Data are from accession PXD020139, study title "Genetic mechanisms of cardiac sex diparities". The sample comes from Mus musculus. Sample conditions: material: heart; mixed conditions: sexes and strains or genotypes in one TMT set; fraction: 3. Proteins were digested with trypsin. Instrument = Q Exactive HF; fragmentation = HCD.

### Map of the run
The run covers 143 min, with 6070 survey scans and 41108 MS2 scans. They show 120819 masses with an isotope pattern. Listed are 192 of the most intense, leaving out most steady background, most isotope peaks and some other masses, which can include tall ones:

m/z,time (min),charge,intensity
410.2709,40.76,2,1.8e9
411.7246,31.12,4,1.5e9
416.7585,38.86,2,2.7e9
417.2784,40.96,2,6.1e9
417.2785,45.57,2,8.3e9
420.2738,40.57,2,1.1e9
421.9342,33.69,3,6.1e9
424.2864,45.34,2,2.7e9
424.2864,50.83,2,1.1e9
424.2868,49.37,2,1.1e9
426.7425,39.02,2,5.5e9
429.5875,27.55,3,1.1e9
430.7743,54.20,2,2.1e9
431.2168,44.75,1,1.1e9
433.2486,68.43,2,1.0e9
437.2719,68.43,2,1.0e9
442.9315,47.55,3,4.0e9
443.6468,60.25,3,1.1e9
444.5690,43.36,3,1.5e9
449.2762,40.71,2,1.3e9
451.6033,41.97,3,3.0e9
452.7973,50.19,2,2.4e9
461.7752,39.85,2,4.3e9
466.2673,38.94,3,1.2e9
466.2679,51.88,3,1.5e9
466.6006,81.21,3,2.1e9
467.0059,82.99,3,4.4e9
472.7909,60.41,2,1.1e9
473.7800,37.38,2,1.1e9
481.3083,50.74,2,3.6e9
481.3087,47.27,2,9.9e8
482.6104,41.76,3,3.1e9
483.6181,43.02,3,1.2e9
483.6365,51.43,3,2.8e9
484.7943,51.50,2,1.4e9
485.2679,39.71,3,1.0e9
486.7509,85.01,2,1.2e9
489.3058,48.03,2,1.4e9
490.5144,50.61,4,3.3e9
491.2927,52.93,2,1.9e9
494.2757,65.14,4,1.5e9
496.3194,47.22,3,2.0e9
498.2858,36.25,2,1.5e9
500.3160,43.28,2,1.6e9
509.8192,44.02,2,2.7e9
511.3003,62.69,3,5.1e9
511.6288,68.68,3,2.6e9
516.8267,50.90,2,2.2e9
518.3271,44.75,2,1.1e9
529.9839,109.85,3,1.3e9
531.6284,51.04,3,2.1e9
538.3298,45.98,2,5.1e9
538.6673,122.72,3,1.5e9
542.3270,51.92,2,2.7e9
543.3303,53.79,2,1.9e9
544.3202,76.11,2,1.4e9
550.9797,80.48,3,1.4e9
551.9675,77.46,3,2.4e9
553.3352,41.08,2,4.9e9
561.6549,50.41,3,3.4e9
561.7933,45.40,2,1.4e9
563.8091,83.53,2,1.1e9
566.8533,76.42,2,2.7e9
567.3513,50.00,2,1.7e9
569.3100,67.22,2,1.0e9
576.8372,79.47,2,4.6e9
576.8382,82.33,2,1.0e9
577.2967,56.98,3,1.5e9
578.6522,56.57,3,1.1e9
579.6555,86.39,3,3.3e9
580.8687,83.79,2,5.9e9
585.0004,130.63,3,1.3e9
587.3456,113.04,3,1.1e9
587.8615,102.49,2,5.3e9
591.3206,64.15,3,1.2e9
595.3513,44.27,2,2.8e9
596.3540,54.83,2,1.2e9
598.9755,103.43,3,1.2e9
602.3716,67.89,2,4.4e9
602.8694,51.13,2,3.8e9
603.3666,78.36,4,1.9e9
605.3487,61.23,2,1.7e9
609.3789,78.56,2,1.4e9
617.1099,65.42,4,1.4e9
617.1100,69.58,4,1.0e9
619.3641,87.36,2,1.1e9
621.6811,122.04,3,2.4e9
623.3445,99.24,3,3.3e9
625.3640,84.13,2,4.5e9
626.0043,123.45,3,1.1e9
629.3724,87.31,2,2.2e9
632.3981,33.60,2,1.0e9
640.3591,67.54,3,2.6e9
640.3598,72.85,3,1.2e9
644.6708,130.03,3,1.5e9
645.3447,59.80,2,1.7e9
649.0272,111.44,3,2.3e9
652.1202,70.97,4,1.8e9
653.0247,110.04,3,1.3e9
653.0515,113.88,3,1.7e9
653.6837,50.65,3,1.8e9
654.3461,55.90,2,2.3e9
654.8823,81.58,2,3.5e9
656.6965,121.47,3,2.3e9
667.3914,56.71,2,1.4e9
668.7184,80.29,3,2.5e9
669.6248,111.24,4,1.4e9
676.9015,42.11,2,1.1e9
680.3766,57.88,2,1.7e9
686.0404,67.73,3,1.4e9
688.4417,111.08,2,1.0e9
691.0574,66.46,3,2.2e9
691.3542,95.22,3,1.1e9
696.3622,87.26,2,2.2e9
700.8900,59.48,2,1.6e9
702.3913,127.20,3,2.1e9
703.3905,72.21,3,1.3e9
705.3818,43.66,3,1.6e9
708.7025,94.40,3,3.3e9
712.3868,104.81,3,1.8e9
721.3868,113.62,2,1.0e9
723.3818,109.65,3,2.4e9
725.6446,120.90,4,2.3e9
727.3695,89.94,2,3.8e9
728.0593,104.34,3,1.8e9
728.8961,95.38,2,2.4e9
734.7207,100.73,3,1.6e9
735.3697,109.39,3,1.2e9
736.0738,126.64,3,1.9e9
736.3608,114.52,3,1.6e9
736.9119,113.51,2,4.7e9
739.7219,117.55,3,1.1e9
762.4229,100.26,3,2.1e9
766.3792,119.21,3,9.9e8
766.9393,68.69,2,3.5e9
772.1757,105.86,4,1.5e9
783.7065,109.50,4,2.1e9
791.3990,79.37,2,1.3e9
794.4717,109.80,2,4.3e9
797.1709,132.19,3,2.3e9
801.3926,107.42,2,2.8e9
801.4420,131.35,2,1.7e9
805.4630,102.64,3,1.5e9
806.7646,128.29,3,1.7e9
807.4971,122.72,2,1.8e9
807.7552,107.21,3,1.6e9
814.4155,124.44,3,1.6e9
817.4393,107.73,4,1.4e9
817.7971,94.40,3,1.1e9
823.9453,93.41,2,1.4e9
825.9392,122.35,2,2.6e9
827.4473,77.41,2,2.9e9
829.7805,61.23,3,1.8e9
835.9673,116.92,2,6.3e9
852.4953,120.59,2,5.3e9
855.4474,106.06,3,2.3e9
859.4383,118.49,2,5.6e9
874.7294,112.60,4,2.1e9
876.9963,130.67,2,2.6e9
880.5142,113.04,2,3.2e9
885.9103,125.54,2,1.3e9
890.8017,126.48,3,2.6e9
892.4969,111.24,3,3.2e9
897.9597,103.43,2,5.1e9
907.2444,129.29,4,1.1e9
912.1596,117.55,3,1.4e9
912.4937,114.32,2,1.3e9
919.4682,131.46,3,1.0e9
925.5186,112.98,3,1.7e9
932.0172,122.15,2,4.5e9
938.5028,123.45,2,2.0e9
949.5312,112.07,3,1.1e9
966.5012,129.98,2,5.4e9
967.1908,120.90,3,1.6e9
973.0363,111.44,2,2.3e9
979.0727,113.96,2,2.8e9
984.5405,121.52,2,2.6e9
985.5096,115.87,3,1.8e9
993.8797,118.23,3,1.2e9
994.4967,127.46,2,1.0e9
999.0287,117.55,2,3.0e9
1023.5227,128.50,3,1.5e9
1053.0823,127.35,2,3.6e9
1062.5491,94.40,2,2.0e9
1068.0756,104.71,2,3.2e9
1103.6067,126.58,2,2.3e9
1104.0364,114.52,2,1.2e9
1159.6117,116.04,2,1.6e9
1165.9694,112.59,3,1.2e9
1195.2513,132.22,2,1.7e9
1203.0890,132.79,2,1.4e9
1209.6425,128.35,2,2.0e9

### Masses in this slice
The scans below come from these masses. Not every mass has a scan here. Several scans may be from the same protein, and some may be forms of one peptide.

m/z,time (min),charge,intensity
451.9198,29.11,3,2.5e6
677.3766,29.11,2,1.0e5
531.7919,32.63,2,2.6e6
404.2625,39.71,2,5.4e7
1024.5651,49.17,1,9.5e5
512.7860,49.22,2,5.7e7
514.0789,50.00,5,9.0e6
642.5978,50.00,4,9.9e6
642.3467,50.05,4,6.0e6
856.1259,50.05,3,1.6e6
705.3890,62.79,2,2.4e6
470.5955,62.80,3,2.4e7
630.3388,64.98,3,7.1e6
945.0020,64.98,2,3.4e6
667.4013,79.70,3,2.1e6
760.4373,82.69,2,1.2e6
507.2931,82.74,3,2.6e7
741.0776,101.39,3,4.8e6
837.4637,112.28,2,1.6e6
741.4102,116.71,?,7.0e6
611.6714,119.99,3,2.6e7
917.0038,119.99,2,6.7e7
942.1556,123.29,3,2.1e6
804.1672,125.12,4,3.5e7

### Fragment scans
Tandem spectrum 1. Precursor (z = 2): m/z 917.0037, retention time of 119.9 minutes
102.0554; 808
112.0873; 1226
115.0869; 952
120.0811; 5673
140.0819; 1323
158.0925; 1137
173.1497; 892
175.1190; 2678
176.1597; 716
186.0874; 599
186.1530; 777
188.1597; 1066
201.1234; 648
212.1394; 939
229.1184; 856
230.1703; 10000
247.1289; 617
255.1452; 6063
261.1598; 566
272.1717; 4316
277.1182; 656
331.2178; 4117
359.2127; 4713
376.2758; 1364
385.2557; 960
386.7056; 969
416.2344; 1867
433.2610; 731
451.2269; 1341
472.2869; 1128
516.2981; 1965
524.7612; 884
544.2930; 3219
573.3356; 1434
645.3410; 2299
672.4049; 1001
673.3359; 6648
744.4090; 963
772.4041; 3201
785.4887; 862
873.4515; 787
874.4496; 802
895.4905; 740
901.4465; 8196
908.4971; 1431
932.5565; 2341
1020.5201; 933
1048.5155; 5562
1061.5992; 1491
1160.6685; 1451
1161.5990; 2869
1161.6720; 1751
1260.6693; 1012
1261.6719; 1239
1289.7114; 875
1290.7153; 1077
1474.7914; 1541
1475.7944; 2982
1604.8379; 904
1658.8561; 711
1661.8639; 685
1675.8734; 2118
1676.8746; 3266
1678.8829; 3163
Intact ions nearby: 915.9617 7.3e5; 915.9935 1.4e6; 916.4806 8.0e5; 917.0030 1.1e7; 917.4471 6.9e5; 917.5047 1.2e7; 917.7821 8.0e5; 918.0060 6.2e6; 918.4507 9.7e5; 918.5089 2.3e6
Interpreted peaks:
- 175.1190: y1 +R
- 272.1717: y2 +P
- 385.2557: y3 +L
- 472.2869: y4 +S
- 573.3356: y5 +T
- 672.4049: y6 +V
- 785.4887: y7 +L
- 932.5565: y8 +F
- 1061.5992: y9 +E
- 1160.6685: y10 +V
- 1289.7114: y11 +E
- 1474.7914: y13 +GQ
- 359.2127: b1 +(+229.16)-E
- 416.2344: b2 +G
- 544.2930: b3 +Q
- 673.3359: b4 +E
- 772.4041: b5 +V
- 901.4465: b6 +E
- 1048.5155: b7 +F
- 1161.5990: b8 +L
- 1260.6693: b9 +V
- 158.0925: y1-NH3
- 255.1452: y2-NH3
- 331.2178: a1
- 516.2981: a3
- 645.3410: a4
- 744.4090: a5
- 873.4515: a6
- 1020.5201: a7
- 908.4971: parent-NH3++
- 186.0874: int GQ
- 201.1234: int VT
- 229.1184: int EV
- 261.1598: int FL
- 277.1182: int EF
- 102.0554: immonium E
- 112.0873: immonium R-NH3
- 120.0811: immonium F
- 230.1703: tag ion
- 874.4496: a6 M+1
- 1161.6720: y10 M+1
- 1261.6719: b9 M+1
- 1290.7153: y11 M+1
Putative IDs:
1. (+229.16)-EGQEVEFLVTSLPR [99%]
Protein: Laminin subunit beta-2 (Lamb2, Q61292)

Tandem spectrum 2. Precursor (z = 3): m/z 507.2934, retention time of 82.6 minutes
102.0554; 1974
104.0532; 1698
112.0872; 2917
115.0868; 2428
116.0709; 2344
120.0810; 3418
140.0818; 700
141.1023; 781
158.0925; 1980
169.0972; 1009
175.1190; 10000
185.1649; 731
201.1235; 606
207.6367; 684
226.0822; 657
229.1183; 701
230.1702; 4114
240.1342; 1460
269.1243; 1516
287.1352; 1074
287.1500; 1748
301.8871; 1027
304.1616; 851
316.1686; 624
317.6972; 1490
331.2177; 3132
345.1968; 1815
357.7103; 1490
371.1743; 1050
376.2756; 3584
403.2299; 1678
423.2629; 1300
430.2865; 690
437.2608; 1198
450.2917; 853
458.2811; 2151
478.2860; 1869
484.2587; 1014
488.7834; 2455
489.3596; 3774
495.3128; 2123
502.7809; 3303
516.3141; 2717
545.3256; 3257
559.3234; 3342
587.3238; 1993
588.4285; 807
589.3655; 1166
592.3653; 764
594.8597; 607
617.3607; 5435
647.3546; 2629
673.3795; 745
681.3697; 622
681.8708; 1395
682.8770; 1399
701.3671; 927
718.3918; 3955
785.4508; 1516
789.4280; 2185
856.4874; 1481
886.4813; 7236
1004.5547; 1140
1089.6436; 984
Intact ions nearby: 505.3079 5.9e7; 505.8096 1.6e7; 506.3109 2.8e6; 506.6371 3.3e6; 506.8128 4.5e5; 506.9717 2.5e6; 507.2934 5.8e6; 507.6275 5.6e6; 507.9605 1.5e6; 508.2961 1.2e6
Interpreted peaks:
- 175.1190: y1 +R
- 304.1616: y2 +E
- 403.2299: y3 +V
- 516.3141: y4 +L
- 647.3546: y5 +M
- 718.3918: y6 +A
- 789.4280: y7 +A
- 886.4813: y8 +P
- 331.2177: b1 +(+229.16)-T
- 478.2860: b2 +F
- 317.6972: b3++ +R
- 437.2608: b6++ +PAA
- 1004.5547: b7 +M
- 502.7809: b7++
- 559.3234: b8++ +L
- 673.3795: b10++ +VE
- 158.0925: y1-NH3
- 287.1352: y2-NH3
- 701.3671: y6-NH3
- 617.3607: b3-NH3
- 357.7103: b4-NH3++
- 785.4508: b5-NH3
- 856.4874: b6-NH3
- 450.2917: a2
- 141.1023: int PA-CO
- 169.0972: int PA
- 201.1235: int VE-CO
- 229.1183: int VE
- 240.1342: int PAA
- 316.1686: int AML
- 371.1743: int PAAM
- 484.2587: int PAAML
- 102.0554: immonium E
- 104.0532: immonium M
- 112.0872: immonium R-NH3
- 120.0810: immonium F
- 230.1702: tag ion
Putative IDs:
1. (+229.16)-TFRPAAMLVER [99%]
Protein: Laminin subunit beta-2 (Lamb2, Q61292)

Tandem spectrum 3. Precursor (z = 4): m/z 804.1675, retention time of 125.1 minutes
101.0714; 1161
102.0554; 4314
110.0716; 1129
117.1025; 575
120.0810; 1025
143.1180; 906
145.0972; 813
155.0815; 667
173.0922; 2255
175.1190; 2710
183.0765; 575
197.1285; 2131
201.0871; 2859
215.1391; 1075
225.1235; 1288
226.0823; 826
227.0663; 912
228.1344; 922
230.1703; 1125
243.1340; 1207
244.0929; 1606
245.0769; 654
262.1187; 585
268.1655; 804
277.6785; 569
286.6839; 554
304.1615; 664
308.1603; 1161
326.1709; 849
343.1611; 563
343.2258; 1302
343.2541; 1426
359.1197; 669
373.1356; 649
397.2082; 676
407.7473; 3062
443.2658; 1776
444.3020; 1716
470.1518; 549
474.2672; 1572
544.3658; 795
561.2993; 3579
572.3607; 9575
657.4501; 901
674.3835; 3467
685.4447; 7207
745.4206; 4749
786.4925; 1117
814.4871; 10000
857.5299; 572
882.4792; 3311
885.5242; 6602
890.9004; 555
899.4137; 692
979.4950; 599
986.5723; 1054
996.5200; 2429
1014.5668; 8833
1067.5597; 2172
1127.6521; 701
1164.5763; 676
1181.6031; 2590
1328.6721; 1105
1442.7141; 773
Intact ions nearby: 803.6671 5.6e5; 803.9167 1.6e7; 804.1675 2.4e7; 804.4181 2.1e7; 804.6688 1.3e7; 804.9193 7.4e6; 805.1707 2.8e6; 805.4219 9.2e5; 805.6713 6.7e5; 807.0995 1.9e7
Interpreted peaks:
- 175.1190: y1 +R
- 304.1615: y2 +E
- 474.2672: y4 +GL
- 561.2993: y5 +S
- 674.3835: y6 +L
- 745.4206: y7 +A
- 882.4792: y8 +H
- 996.5200: y9 +N
- 1067.5597: y10 +A
- 1181.6031: y11 +N
- 1328.6721: y12 +F
- 1442.7141: y13 +N
- 343.2541: b1 +(+229.16)-L
- 444.3020: b2 +T
- 572.3607: b3 +Q
- 685.4447: b4 +L
- 814.4871: b5 +E
- 885.5242: b6 +A
- 1014.5668: b7 +E
- 1127.6521: b8 +L
- 979.4950: y9-NH3
- 899.4137: y16-NH3++
- 544.3658: a3
- 657.4501: a4
- 786.4925: a5
- 857.5299: a6
- 986.5723: a7
- 145.0972: int TA-CO
- 155.0815: int TA-H2O
- 173.0922: int TA
- 183.0765: int EA-H2O
- 197.1285: int LT-H2O
- 201.0871: int EA
- 215.1391: int LT
- 225.1235: int LE-H2O
- 227.0663: int DE-H2O
- 228.1344: int VQ
- 243.1340: int LE
- 244.0929: int QD
- 245.0769: int DE
- 262.1187: int NF
- 343.1611: int VQD
- 359.1197: int DEN
- 373.1356: int QDE
- 101.0714: immonium Q
- 102.0554: immonium E
- 110.0716: immonium H
- 120.0810: immonium F
- 230.1703: tag ion
Putative IDs:
1. (+229.16)-LTQLEAELTAVQDENFNANHALSGLER selected as M+1 [98%]
Protein: Laminin subunit beta-2 (Lamb2, Q61292)

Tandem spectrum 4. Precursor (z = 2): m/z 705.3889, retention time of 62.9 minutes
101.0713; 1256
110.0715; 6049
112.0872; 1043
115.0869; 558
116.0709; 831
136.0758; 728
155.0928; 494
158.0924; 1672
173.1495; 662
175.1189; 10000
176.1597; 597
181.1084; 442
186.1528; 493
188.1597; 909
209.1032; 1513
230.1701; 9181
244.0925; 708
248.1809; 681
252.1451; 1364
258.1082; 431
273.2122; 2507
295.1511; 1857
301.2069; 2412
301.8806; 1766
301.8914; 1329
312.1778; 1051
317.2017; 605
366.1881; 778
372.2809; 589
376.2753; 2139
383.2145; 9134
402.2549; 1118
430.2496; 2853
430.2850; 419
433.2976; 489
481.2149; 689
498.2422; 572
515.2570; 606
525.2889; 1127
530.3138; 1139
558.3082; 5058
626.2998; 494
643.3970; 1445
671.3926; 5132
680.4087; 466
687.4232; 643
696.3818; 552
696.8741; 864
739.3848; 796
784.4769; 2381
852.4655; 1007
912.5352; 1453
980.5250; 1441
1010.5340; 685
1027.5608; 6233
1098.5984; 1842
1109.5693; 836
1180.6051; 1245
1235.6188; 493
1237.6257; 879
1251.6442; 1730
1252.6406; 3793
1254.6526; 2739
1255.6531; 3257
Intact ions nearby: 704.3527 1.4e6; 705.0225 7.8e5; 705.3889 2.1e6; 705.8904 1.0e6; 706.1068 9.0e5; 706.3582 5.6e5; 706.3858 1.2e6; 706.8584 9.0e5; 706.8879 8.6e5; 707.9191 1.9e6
Interpreted peaks:
- 175.1189: y1 +R
- 312.1778: y2 +H
- 383.2145: y3 +A
- 498.2422: y4 +D
- 626.2998: y5 +Q
- 739.3848: y6 +L
- 852.4655: y7 +L
- 980.5250: y8 +Q
- 1109.5693: y9 +E
- 301.2069: b1 +(+229.16)-A
- 430.2496: b2 +E
- 558.3082: b3 +Q
- 671.3926: b4 +L
- 784.4769: b5 +L
- 912.5352: b6 +Q
- 1027.5608: b7 +D
- 1098.5984: b8 +A
- 158.0924: y1-NH3
- 295.1511: y2-NH3
- 366.1881: y3-NH3
- 481.2149: y4-NH3
- 1010.5340: b7-NH3
- 273.2122: a1
- 402.2549: a2
- 530.3138: a3
- 643.3970: a4
- 696.3818: parent-H2O++
- 696.8741: parent-NH3++
- 181.1084: int AH-CO
- 209.1032: int AH
- 244.0925: int QD
- 258.1082: int EQ
- 101.0713: immonium Q
- 110.0715: immonium H
- 112.0872: immonium R-NH3
- 230.1701: tag ion
Putative IDs:
1. (+229.16)-AEQLLQDAHR [99%]
Protein: Laminin subunit beta-2 (Lamb2, Q61292)

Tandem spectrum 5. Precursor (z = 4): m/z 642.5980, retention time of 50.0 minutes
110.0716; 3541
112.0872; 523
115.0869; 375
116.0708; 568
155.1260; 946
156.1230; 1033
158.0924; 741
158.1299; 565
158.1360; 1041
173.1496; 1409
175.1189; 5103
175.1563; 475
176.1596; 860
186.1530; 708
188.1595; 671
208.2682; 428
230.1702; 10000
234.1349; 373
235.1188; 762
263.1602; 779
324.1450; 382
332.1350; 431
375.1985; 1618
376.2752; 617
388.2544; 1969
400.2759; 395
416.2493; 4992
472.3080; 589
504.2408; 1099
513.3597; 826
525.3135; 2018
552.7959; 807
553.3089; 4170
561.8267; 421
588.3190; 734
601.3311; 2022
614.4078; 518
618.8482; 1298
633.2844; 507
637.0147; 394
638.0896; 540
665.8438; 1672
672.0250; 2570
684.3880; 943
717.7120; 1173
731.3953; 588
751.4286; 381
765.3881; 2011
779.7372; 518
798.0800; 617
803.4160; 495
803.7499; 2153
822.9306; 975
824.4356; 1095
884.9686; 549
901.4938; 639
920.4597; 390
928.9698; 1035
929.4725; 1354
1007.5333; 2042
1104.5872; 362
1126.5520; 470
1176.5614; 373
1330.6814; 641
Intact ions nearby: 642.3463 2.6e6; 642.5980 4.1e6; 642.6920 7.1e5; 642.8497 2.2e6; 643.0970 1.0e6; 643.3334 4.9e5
Interpreted peaks:
- 175.1189: y1 +R
- 375.1985: y3 +AE
- 504.2408: y4 +E
- 633.2844: y5 +E
- 1104.5872: y7 +NK(+229.16)
- 552.7959: y7++
- 1330.6814: y9 +PE
- 665.8438: y9++
- 901.4938: y11++ +K(+229.16)N
- 601.3311: y11+++
- 1007.5333: y13++ +PD
- 672.0250: y13+++
- 717.7120: y14+++ +H
- 416.2493: b1 +(+229.16)-W
- 553.3089: b2 +H
- 765.3881: b4 +PD
- 561.8267: b5++ +K(+229.16)
- 618.8482: b6++ +N
- 731.3953: b12+++
- 158.0924: y1-NH3
- 388.2544: a1
- 525.3135: a2
- 638.0896: parent-NH3++++
- 235.1188: int HP
- 472.3080: int K(+229.16)N
- 684.3880: int PDK(+229.16)N
- 110.0716: immonium H
- 112.0872: immonium R-NH3
- 230.1702: tag ion
Putative IDs:
1. (+229.16)-WHPDK(+229.16)NPENK(+229.16)EEAER selected as M+1 [99%]
Protein: DnaJ homolog subfamily B member 6 (Dnajb6, O54946) (or a close relative)

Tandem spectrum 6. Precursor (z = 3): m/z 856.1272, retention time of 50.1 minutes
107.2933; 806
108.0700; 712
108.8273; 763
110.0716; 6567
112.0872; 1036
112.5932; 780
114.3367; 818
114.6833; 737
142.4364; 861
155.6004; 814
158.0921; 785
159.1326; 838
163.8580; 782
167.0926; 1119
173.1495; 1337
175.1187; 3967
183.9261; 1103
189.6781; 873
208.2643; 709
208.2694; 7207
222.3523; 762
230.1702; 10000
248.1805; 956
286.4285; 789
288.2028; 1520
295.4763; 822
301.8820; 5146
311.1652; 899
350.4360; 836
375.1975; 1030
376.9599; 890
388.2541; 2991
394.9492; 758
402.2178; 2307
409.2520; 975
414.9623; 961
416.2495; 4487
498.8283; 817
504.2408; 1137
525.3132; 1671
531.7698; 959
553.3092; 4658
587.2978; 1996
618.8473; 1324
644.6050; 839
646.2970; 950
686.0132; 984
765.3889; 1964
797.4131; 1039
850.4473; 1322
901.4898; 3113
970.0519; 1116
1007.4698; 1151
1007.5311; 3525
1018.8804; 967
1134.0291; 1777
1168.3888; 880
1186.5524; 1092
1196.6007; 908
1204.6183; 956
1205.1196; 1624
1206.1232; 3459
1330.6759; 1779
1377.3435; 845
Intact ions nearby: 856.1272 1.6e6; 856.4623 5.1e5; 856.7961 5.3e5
Interpreted peaks:
- 175.1187: y1 +R
- 375.1975: y3 +AE
- 504.2408: y4 +E
- 1330.6759: y9
- 901.4898: y11++ +K(+229.16)N
- 1007.5311: y13++ +PD
- 416.2495: b1 +(+229.16)-W
- 553.3092: b2 +H
- 765.3889: b4 +PD
- 618.8473: b6++ +K(+229.16)N
- 158.0921: y1-NH3
- 388.2541: a1
- 525.3132: a2
- 850.4473: parent-NH3+++
- 110.0716: immonium H
- 112.0872: immonium R-NH3
- 230.1702: tag ion
Putative IDs:
1. (+229.16)-WHPDK(+229.16)NPENK(+229.16)EEAER [99%]
Protein: DnaJ homolog subfamily B member 6 (Dnajb6, O54946) (or a close relative)

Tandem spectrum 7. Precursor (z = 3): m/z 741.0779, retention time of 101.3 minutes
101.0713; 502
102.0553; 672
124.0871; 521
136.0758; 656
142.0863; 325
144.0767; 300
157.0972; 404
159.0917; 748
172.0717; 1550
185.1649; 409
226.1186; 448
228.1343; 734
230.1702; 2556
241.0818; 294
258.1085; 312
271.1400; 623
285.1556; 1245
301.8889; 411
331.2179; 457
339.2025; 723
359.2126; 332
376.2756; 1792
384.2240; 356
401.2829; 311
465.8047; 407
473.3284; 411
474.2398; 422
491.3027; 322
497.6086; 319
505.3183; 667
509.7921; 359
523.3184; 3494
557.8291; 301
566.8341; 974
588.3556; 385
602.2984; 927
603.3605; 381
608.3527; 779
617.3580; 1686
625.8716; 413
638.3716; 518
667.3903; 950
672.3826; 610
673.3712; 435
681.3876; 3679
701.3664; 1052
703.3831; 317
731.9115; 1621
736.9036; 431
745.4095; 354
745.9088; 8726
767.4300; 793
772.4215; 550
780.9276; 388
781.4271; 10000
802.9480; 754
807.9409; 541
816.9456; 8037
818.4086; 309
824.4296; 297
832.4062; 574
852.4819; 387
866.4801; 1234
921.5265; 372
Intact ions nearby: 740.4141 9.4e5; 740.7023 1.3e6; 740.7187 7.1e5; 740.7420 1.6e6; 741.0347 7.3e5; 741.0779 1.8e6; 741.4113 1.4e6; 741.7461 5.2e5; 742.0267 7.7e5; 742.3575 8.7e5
Interpreted peaks:
- 331.2179: b1 +(+229.16)-T
- 401.2829: b3++ +LK(+229.16)
- 465.8047: b4++ +E
- 523.3184: b5++ +D
- 566.8341: b6++ +S
- 617.3580: b7++ +T
- 681.3876: b8++ +Q
- 745.9088: b9++ +E
- 781.4271: b10++ +A
- 816.9456: b11++ +A
- 866.4801: b12++ +V
- 557.8291: b6-H2O++
- 608.3527: b7-H2O++
- 672.3826: b8-H2O++
- 736.9036: b9-H2O++
- 772.4215: b10-H2O++
- 807.9409: b11-H2O++
- 144.0767: int NG-CO
- 157.0972: int GV
- 172.0717: int NG
- 228.1343: int LN
- 258.1085: int QE
- 271.1400: int NGV
- 285.1556: int LNG
- 384.2240: int VLNG
- 101.0713: immonium Q
- 102.0553: immonium E
- 230.1702: tag ion
Putative IDs:
1. (+229.16)-TLK(+229.16)EDSTQEAAVLNGVS selected as M+1 [98%]
Protein: RNA-binding protein FXR1 (Fxr1, Q61584)

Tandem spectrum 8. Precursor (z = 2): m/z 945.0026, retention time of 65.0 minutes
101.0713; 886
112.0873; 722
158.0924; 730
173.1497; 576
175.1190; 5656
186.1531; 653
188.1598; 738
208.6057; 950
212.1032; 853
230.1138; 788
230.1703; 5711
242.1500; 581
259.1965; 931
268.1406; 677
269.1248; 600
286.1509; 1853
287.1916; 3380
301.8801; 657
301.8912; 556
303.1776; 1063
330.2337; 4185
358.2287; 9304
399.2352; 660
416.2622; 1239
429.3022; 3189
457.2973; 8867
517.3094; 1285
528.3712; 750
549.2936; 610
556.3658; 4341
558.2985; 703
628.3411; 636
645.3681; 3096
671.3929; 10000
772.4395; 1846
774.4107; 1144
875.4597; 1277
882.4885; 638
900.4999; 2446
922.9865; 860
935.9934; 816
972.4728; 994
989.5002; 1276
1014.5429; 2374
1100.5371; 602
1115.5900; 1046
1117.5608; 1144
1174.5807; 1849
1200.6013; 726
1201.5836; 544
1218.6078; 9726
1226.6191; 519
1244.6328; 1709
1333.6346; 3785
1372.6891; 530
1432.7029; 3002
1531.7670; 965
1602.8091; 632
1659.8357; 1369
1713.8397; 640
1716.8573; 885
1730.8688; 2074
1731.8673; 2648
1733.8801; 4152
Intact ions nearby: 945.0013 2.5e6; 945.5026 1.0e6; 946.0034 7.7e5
Interpreted peaks:
- 175.1190: y1 +R
- 303.1776: y2 +Q
- 416.2622: y3 +L
- 517.3094: y4 +T
- 645.3681: y5 +Q
- 774.4107: y6 +E
- 875.4597: y7 +T
- 989.5002: y8 +N
- 1117.5608: y9 +Q
- 1218.6078: y10 +T
- 1333.6346: y11 +D
- 1432.7029: y12 +V
- 1531.7670: y13 +V
- 1602.8091: y14 +A
- 287.1916: b1 +(+229.16)-G
- 358.2287: b2 +A
- 457.2973: b3 +V
- 556.3658: b4 +V
- 671.3929: b5 +D
- 772.4395: b6 +T
- 900.4999: b7 +Q
- 1014.5429: b8 +N
- 1115.5900: b9 +T
- 1244.6328: b10 +E
- 1372.6891: b11 +Q
- 158.0924: y1-NH3
- 286.1509: y2-NH3
- 399.2352: y3-NH3
- 628.3411: y5-NH3
- 972.4728: y8-NH3
- 1100.5371: y9-NH3
- 1200.6013: y10-H2O
- 1201.5836: y10-NH3
- 882.4885: b7-H2O
- 1226.6191: b10-H2O
- 259.1965: a1
- 330.2337: a2
- 429.3022: a3
- 528.3712: a4
- 935.9934: parent-H2O++
- 212.1032: int TQ-H2O
- 230.1138: int TQ
- 242.1500: int LQ
- 101.0713: immonium Q
- 112.0873: immonium R-NH3
- 230.1703: tag ion
Putative IDs:
1. (+229.16)-GAVVDTQNTEQTLQR [99%]
Protein: Laminin subunit beta-2 (Lamb2, Q61292)

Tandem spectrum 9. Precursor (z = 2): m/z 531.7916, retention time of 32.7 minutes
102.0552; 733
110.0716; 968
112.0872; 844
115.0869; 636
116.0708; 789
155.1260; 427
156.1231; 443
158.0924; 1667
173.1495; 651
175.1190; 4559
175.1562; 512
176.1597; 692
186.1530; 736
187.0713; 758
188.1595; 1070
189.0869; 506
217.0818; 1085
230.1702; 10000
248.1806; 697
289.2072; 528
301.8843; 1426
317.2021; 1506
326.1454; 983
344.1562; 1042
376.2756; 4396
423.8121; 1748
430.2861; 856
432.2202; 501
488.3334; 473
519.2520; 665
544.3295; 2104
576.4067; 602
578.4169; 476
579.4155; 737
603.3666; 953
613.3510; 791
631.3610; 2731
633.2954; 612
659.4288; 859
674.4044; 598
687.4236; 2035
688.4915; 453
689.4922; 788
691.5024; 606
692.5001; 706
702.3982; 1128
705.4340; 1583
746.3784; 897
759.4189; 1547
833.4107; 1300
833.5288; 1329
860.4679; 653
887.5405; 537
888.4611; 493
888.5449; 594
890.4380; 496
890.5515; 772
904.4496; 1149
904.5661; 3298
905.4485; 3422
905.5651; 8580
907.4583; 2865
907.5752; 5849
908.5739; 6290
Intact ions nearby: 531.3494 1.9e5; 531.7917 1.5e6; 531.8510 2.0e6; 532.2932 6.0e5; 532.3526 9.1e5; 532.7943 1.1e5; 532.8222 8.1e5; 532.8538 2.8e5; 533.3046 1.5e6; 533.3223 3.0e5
Interpreted peaks:
- 175.1190: y1 +R
- 432.2202: y4 +AGE
- 519.2520: y5 +S
- 633.2954: y6 +N
- 746.3784: y7 +L
- 317.2021: b1 +(+229.16)-S
- 430.2861: b2 +L
- 544.3295: b3 +N
- 631.3610: b4 +S
- 702.3982: b5 +A
- 759.4189: b6 +G
- 888.4611: b7 +E
- 158.0924: y1-NH3
- 344.1562: y3-NH3
- 613.3510: b4-H2O
- 289.2072: a1
- 603.3666: a4
- 674.4044: a5
- 860.4679: a7
- 102.0552: immonium E
- 112.0872: immonium R-NH3
- 230.1702: tag ion
Putative IDs:
1. (+229.16)-SLNSAGER [99%]
Protein: Laminin subunit beta-2 (Lamb2, Q61292)

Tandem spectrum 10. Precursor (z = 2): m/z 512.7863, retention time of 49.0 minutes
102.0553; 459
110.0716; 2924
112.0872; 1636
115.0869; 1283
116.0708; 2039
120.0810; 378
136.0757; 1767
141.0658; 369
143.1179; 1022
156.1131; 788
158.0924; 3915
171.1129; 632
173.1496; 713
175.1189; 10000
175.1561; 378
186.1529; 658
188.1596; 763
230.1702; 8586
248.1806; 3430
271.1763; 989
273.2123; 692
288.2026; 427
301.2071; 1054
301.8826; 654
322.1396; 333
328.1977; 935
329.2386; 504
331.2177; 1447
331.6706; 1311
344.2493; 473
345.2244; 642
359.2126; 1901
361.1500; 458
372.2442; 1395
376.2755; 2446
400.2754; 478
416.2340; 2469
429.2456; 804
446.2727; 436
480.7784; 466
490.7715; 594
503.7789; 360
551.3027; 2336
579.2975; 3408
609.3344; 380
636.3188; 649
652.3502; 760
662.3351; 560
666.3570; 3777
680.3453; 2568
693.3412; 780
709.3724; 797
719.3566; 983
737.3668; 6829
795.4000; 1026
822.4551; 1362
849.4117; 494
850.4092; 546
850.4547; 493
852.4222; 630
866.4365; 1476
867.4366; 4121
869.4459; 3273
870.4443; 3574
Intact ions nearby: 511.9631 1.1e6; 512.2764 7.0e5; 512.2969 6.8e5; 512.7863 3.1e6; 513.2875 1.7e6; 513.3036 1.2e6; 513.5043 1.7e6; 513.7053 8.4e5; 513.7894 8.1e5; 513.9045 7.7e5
Interpreted peaks:
- 175.1189: y1 +R
- 288.2026: y2 +L
- 345.2244: y3 +G
- 446.2727: y4 +T
- 609.3344: y5 +Y
- 666.3570: y6 +G
- 359.2126: b1 +(+229.16)-E
- 416.2340: b2 +G
- 579.2975: b3 +Y
- 680.3453: b4 +T
- 737.3668: b5 +G
- 850.4547: b6 +L
- 158.0924: y1-NH3
- 271.1763: y2-NH3
- 328.1977: y3-NH3
- 429.2456: y4-NH3
- 662.3351: b4-H2O
- 719.3566: b5-H2O
- 331.2177: a1
- 551.3027: a3
- 652.3502: a4
- 709.3724: a5
- 822.4551: a6
- 503.7789: parent-H2O++
- 143.1179: int GL-CO
- 171.1129: int GL
- 322.1396: int GYT
- 102.0553: immonium E
- 112.0872: immonium R-NH3
- 136.0757: immonium Y
- 230.1702: tag ion
Putative IDs:
1. (+229.16)-EGYTGLR [99%]
Protein: Laminin subunit beta-2 (Lamb2, Q61292)

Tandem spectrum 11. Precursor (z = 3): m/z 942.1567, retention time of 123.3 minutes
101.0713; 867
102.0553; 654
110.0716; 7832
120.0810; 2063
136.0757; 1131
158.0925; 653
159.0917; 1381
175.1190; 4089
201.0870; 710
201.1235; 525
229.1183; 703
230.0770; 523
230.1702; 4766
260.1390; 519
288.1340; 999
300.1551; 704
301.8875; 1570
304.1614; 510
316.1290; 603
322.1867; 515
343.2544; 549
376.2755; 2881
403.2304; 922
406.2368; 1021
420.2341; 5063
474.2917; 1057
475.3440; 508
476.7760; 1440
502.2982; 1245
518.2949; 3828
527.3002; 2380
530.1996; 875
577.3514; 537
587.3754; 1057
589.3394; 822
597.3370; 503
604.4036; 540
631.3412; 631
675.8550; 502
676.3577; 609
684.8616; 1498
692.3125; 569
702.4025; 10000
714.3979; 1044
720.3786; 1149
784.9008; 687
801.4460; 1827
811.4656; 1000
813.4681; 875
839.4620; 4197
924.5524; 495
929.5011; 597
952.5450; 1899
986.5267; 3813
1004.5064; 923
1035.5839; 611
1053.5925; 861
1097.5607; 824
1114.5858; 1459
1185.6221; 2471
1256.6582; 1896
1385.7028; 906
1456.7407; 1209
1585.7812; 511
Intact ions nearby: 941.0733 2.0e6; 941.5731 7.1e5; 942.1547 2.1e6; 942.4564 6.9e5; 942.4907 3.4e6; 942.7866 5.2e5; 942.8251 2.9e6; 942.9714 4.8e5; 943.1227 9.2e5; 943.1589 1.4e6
Interpreted peaks:
- 175.1190: y1 +R
- 304.1614: y2 +E
- 403.2304: y3 +V
- 502.2982: y4 +V
- 631.3412: y5 +E
- 801.4460: y7 +GL
- 929.5011: y8 +Q
- 986.5267: y9 +G
- 1114.5858: y10 +Q
- 1185.6221: y11 +A
- 1256.6582: y12 +A
- 1385.7028: y13 +E
- 1456.7407: y14 +A
- 1585.7812: y15 +E
- 474.2917: b2 +(+229.16)-PF
- 587.3754: b3 +L
- 702.4025: b4 +D
- 839.4620: b5 +H
- 420.2341: b5++
- 952.5450: b6 +L
- 476.7760: b6++
- 1053.5925: b7 +T
- 527.3002: b7++
- 684.8616: b9++ +WE
- 720.3786: b10++ +A
- 784.9008: b11++ +E
- 1097.5607: b18++
- 158.0925: y1-NH3
- 1035.5839: b7-H2O
- 518.2949: b7-H2O++
- 675.8550: b9-H2O++
- 811.4656: a5
- 924.5524: a6
- 201.0870: int EA
- 201.1235: int LD-CO
- 229.1183: int LD
- 260.1390: int TW-CO
- 288.1340: int TW
- 300.1551: int GLE
- 316.1290: int WE
- 101.0713: immonium Q
- 102.0553: immonium E
- 110.0716: immonium H
- 120.0810: immonium F
- 159.0917: immonium W
- 230.1702: tag ion
- 676.3577: b9-H2O++ M+1
Putative IDs:
1. (+229.16)-PFLDHLTWEAEAAQGQGLEVVER [99%]
Protein: Laminin subunit beta-2 (Lamb2, Q61292)

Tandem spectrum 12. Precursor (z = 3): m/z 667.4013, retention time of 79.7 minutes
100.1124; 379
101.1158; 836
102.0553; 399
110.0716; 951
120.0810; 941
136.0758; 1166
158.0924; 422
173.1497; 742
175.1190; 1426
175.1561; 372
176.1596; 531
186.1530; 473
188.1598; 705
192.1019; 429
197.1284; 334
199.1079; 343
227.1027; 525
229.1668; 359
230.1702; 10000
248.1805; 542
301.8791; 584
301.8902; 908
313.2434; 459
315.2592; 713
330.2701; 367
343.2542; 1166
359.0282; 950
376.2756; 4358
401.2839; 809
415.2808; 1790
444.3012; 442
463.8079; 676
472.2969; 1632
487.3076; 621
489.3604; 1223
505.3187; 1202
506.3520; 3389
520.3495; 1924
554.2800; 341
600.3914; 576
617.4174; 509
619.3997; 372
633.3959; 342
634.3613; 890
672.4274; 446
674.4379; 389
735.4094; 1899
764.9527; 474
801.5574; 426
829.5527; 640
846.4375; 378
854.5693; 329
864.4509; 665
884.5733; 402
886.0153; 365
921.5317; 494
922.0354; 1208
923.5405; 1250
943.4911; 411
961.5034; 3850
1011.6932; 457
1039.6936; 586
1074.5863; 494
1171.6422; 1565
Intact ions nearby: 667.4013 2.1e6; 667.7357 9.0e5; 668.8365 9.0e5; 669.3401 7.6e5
Interpreted peaks:
- 376.2756: y1 +K(+229.16)
- 505.3187: y2 +E
- 634.3613: y3 +E
- 735.4094: y4 +T
- 864.4509: y5 +E
- 961.5034: y6 +P
- 1074.5863: y7 +L
- 1171.6422: y8 +P
- 764.9527: y9++ +K(+229.16)
- 343.2542: b1 +(+229.16)-L
- 472.2969: b2 +E
- 829.5527: b3 +K(+229.16)
- 415.2808: b3++
- 463.8079: b4++ +P
- 1039.6936: b5 +L
- 520.3495: b5++
- 633.3959: b7++ +PE
- 487.3076: y2-H2O
- 846.4375: y5-H2O
- 943.4911: y6-H2O
- 315.2592: a1
- 444.3012: a2
- 801.5574: a3
- 1011.6932: a5
- 199.1079: int PE-CO
- 227.1027: int PE
- 102.0553: immonium E
- 230.1702: tag ion
Putative IDs:
1. (+229.16)-LEK(+229.16)PLPETEEK(+229.16) [99%]
Protein: Remodeling and spacing factor 1 (Rsf1, E9PWW9)

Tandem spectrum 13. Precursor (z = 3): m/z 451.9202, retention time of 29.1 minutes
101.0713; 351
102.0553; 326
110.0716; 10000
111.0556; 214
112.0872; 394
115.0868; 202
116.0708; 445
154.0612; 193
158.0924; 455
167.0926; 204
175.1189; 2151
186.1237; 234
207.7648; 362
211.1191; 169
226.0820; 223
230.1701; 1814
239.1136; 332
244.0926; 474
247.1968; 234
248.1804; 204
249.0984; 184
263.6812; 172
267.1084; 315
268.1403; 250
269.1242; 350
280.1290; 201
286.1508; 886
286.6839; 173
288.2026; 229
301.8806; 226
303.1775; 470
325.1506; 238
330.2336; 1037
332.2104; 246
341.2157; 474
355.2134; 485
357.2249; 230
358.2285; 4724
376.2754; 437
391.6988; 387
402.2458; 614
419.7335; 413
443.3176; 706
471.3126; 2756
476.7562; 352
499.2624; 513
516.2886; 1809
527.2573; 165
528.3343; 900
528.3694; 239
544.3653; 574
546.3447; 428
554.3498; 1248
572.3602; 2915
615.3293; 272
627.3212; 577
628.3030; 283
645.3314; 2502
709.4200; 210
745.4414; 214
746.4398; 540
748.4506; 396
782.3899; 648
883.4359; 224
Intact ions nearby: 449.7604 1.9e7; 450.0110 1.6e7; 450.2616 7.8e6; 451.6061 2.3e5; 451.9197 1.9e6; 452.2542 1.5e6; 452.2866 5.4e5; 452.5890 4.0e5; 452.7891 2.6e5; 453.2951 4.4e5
Interpreted peaks:
- 175.1189: y1 +R
- 303.1775: y2 +Q
- 402.2458: y3 +V
- 516.2886: y4 +N
- 645.3314: y5 +E
- 782.3899: y6 +H
- 391.6988: y6++
- 883.4359: y7 +T
- 358.2285: b1 +(+229.16)-Q
- 471.3126: b2 +L
- 572.3602: b3 +T
- 709.4200: b4 +H
- 355.2134: b4++
- 419.7335: b5++ +E
- 476.7562: b6++ +N
- 158.0924: y1-NH3
- 286.1508: y2-NH3
- 499.2624: y4-NH3
- 627.3212: y5-H2O
- 628.3030: y5-NH3
- 554.3498: b3-H2O
- 330.2336: a1
- 443.3176: a2
- 544.3653: a3
- 211.1191: int TH-CO
- 226.0820: int EN-H2O
- 239.1136: int TH
- 244.0926: int EN
- 249.0984: int HE-H2O
- 267.1084: int HE
- 101.0713: immonium Q
- 102.0553: immonium E
- 110.0716: immonium H
- 112.0872: immonium R-NH3
- 230.1701: tag ion
Putative IDs:
1. (+229.16)-QLTHENVQR [99%]
Protein: Splicing factor 3A subunit 3 (Sf3a3, Q9D554)

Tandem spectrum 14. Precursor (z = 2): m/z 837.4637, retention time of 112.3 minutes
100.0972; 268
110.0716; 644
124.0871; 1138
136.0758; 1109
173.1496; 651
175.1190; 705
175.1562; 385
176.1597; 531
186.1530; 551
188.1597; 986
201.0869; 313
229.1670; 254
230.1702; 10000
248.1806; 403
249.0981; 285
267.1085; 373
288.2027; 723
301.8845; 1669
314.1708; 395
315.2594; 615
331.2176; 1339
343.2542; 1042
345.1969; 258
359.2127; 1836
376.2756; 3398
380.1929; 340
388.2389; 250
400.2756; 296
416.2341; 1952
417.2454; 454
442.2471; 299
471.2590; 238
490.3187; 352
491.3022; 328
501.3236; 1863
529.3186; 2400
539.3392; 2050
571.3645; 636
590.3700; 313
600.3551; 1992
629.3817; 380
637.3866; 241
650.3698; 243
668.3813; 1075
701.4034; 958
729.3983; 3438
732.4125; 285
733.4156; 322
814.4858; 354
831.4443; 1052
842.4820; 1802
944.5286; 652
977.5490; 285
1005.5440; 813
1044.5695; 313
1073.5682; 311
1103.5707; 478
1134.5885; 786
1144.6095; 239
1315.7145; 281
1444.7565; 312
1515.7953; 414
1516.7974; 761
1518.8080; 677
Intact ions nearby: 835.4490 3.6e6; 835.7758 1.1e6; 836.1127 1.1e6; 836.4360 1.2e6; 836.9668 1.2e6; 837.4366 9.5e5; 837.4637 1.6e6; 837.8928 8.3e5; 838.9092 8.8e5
Interpreted peaks:
- 376.2756: y1 +K(+229.16)
- 539.3392: y2 +Y
- 668.3813: y3 +E
- 831.4443: y4 +Y
- 944.5286: y5 +L
- 1073.5682: y6 +E
- 1144.6095: y7 +A
- 359.2127: b1 +(+229.16)-E
- 416.2341: b2 +G
- 529.3186: b3 +L
- 600.3551: b4 +A
- 729.3983: b5 +E
- 842.4820: b6 +L
- 1005.5440: b7 +Y
- 1134.5885: b8 +E
- 650.3698: y3-H2O
- 331.2176: a1
- 388.2389: a2
- 501.3236: a3
- 701.4034: a5
- 814.4858: a6
- 977.5490: a7
- 201.0869: int AE
- 314.1708: int LAE
- 136.0758: immonium Y
- 230.1702: tag ion
Putative IDs:
1. (+229.16)-EGLAELYEYK(+229.16) selected as M+1 [90%]

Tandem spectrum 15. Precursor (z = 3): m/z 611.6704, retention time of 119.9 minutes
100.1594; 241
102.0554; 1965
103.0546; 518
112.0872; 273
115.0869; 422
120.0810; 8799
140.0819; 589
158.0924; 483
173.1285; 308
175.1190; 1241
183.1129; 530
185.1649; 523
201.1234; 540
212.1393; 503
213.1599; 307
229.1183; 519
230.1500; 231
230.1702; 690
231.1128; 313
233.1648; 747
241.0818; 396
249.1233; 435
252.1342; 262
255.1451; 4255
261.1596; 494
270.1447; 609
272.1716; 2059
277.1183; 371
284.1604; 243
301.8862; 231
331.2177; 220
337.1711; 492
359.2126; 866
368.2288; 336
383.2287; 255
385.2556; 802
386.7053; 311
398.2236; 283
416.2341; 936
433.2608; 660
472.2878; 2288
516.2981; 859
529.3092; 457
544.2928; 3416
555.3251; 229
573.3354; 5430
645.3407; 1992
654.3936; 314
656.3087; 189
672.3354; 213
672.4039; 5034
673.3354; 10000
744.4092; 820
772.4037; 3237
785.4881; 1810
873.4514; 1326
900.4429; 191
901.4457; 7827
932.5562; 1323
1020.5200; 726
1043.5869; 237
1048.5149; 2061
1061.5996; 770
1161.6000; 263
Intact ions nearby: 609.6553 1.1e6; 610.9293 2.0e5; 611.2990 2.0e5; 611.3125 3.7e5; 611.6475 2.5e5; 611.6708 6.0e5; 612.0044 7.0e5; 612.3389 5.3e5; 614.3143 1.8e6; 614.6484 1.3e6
The same neutral mass as scan 1, at another charge and at about the same time. Recurring here: scan 1's y2, y3, y4, y5, y6, y7, y8 and y9.
Interpreted peaks:
- 175.1190: y1 +R
- 272.1716: y2 +P
- 385.2556: y3 +L
- 472.2878: y4 +S
- 573.3354: y5 +T
- 672.4039: y6 +V
- 785.4881: y7 +L
- 932.5562: y8 +F
- 1061.5996: y9 +E
- 359.2126: b1 +(+229.16)-E
- 416.2341: b2 +G
- 544.2928: b3 +Q
- 673.3354: b4 +E
- 772.4037: b5 +V
- 901.4457: b6 +E
- 1048.5149: b7 +F
- 1161.6000: b8 +L
- 158.0924: y1-NH3
- 255.1451: y2-NH3
- 368.2288: y3-NH3
- 555.3251: y5-H2O
- 654.3936: y6-H2O
- 1043.5869: y9-H2O
- 398.2236: b2-H2O
- 656.3087: b4-NH3
- 331.2177: a1
- 516.2981: a3
- 645.3407: a4
- 744.4092: a5
- 873.4514: a6
- 1020.5200: a7
- 173.1285: int VT-CO
- 183.1129: int VT-H2O
- 185.1649: int LV-CO
- 201.1234: int VT
- 213.1599: int LV
- 229.1183: int EV
- 233.1648: int FL-CO
- 249.1233: int EF-CO
- 261.1596: int FL
- 277.1183: int EF
- 102.0554: immonium E
- 112.0872: immonium R-NH3
- 120.0810: immonium F
- 230.1702: tag ion
Putative IDs:
1. (+229.16)-EGQEVEFLVTSLPR [99%]
Protein: Laminin subunit beta-2 (Lamb2, Q61292)

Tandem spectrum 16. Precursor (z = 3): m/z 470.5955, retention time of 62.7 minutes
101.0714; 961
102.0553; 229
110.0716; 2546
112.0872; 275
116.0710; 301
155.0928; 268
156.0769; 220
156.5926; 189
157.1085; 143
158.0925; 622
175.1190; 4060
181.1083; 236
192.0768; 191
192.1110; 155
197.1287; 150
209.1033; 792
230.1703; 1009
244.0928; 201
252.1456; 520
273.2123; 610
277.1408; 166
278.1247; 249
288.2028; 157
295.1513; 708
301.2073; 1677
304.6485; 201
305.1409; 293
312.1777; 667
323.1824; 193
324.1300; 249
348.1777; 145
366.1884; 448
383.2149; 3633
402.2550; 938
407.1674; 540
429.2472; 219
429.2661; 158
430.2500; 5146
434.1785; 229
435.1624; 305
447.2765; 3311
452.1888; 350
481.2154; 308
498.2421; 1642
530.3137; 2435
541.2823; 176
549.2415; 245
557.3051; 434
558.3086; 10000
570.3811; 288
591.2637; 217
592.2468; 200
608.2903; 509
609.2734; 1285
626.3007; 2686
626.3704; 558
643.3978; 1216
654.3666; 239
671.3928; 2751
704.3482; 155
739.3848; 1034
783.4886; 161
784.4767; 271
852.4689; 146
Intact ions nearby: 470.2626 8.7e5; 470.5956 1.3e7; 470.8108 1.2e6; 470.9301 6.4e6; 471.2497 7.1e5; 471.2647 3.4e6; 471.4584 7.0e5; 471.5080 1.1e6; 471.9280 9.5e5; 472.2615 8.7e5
Same neutral mass as scan 4, in a different charge state and at about the same time. Recurring here: that scan's b5, y1, y2, y3, y4, y5, y6 and y7.
Interpreted peaks:
- 175.1190: y1 +R
- 312.1777: y2 +H
- 156.5926: y2++
- 383.2149: y3 +A
- 192.1110: y3++
- 498.2421: y4 +D
- 626.3007: y5 +Q
- 739.3848: y6 +L
- 852.4689: y7 +L
- 301.2073: b1 +(+229.16)-A
- 430.2500: b2 +E
- 558.3086: b3 +Q
- 671.3928: b4 +L
- 784.4767: b5 +L
- 157.1085: y1-H2O
- 158.0925: y1-NH3
- 295.1513: y2-NH3
- 366.1884: y3-NH3
- 481.2154: y4-NH3
- 608.2903: y5-H2O
- 609.2734: y5-NH3
- 304.6485: y5-H2O++
- 305.1409: y5-NH3++
- 541.2823: b3-NH3
- 654.3666: b4-NH3
- 273.2123: a1
- 402.2550: a2
- 530.3137: a3
- 643.3978: a4
- 181.1083: int AH-CO
- 209.1033: int AH
- 244.0928: int QD
- 324.1300: int DAH
- 452.1888: int QDAH
- 101.0714: immonium Q
- 102.0553: immonium E
- 110.0716: immonium H
- 112.0872: immonium R-NH3
- 230.1703: tag ion
Putative IDs:
1. (+229.16)-AEQLLQDAHR [99%]
Protein: Laminin subunit beta-2 (Lamb2, Q61292)

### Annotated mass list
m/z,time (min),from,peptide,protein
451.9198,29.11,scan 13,(+229.16)-QLTHENVQR,Sf3a3
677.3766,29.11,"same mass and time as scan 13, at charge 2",(+229.16)-QLTHENVQR,Sf3a3
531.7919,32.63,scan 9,(+229.16)-SLNSAGER,Lamb2
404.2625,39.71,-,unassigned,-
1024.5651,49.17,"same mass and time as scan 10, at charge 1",(+229.16)-EGYTGLR,Lamb2
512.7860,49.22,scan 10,(+229.16)-EGYTGLR,Lamb2
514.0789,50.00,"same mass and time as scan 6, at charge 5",(+229.16)-WHPDK(+229.16)NPENK(+229.16)EEAER,Dnajb6 (or a close relative)
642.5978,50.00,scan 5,(+229.16)-WHPDK(+229.16)NPENK(+229.16)EEAER selected as M+1,Dnajb6 (or a close relative)
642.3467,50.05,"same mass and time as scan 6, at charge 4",(+229.16)-WHPDK(+229.16)NPENK(+229.16)EEAER,Dnajb6 (or a close relative)
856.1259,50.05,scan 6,(+229.16)-WHPDK(+229.16)NPENK(+229.16)EEAER,Dnajb6 (or a close relative)
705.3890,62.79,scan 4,(+229.16)-AEQLLQDAHR,Lamb2
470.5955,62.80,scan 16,(+229.16)-AEQLLQDAHR,Lamb2
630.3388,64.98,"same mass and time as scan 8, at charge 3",(+229.16)-GAVVDTQNTEQTLQR,Lamb2
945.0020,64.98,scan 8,(+229.16)-GAVVDTQNTEQTLQR,Lamb2
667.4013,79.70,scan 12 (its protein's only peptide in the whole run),(+229.16)-LEK(+229.16)PLPETEEK(+229.16),Rsf1 (rests on one peptide)
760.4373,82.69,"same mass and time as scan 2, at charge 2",(+229.16)-TFRPAAMLVER,Lamb2
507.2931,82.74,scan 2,(+229.16)-TFRPAAMLVER,Lamb2
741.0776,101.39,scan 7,(+229.16)-TLK(+229.16)EDSTQEAAVLNGVS selected as M+1,Fxr1
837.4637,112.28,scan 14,(+229.16)-EGLAELYEYK(+229.16) selected as M+1,-
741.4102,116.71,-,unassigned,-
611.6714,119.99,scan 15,(+229.16)-EGQEVEFLVTSLPR,Lamb2
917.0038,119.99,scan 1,(+229.16)-EGQEVEFLVTSLPR,Lamb2
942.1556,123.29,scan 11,(+229.16)-PFLDHLTWEAEAAQGQGLEVVER,Lamb2
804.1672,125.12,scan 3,(+229.16)-LTQLEAELTAVQDENFNANHALSGLER selected as M+1,Lamb2

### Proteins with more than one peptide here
- Scans 1, 2, 3, 4, 8, 9, 10, 11, 15 and 16: 8 peptides of Laminin subunit beta-2 (Lamb2, Q61292). These scans cover residues 157-167, 565-587, 607-620, 959-965, 1277-1303, 1584-1593, 1628-1642 and 1653-1660 of its 1799 residues.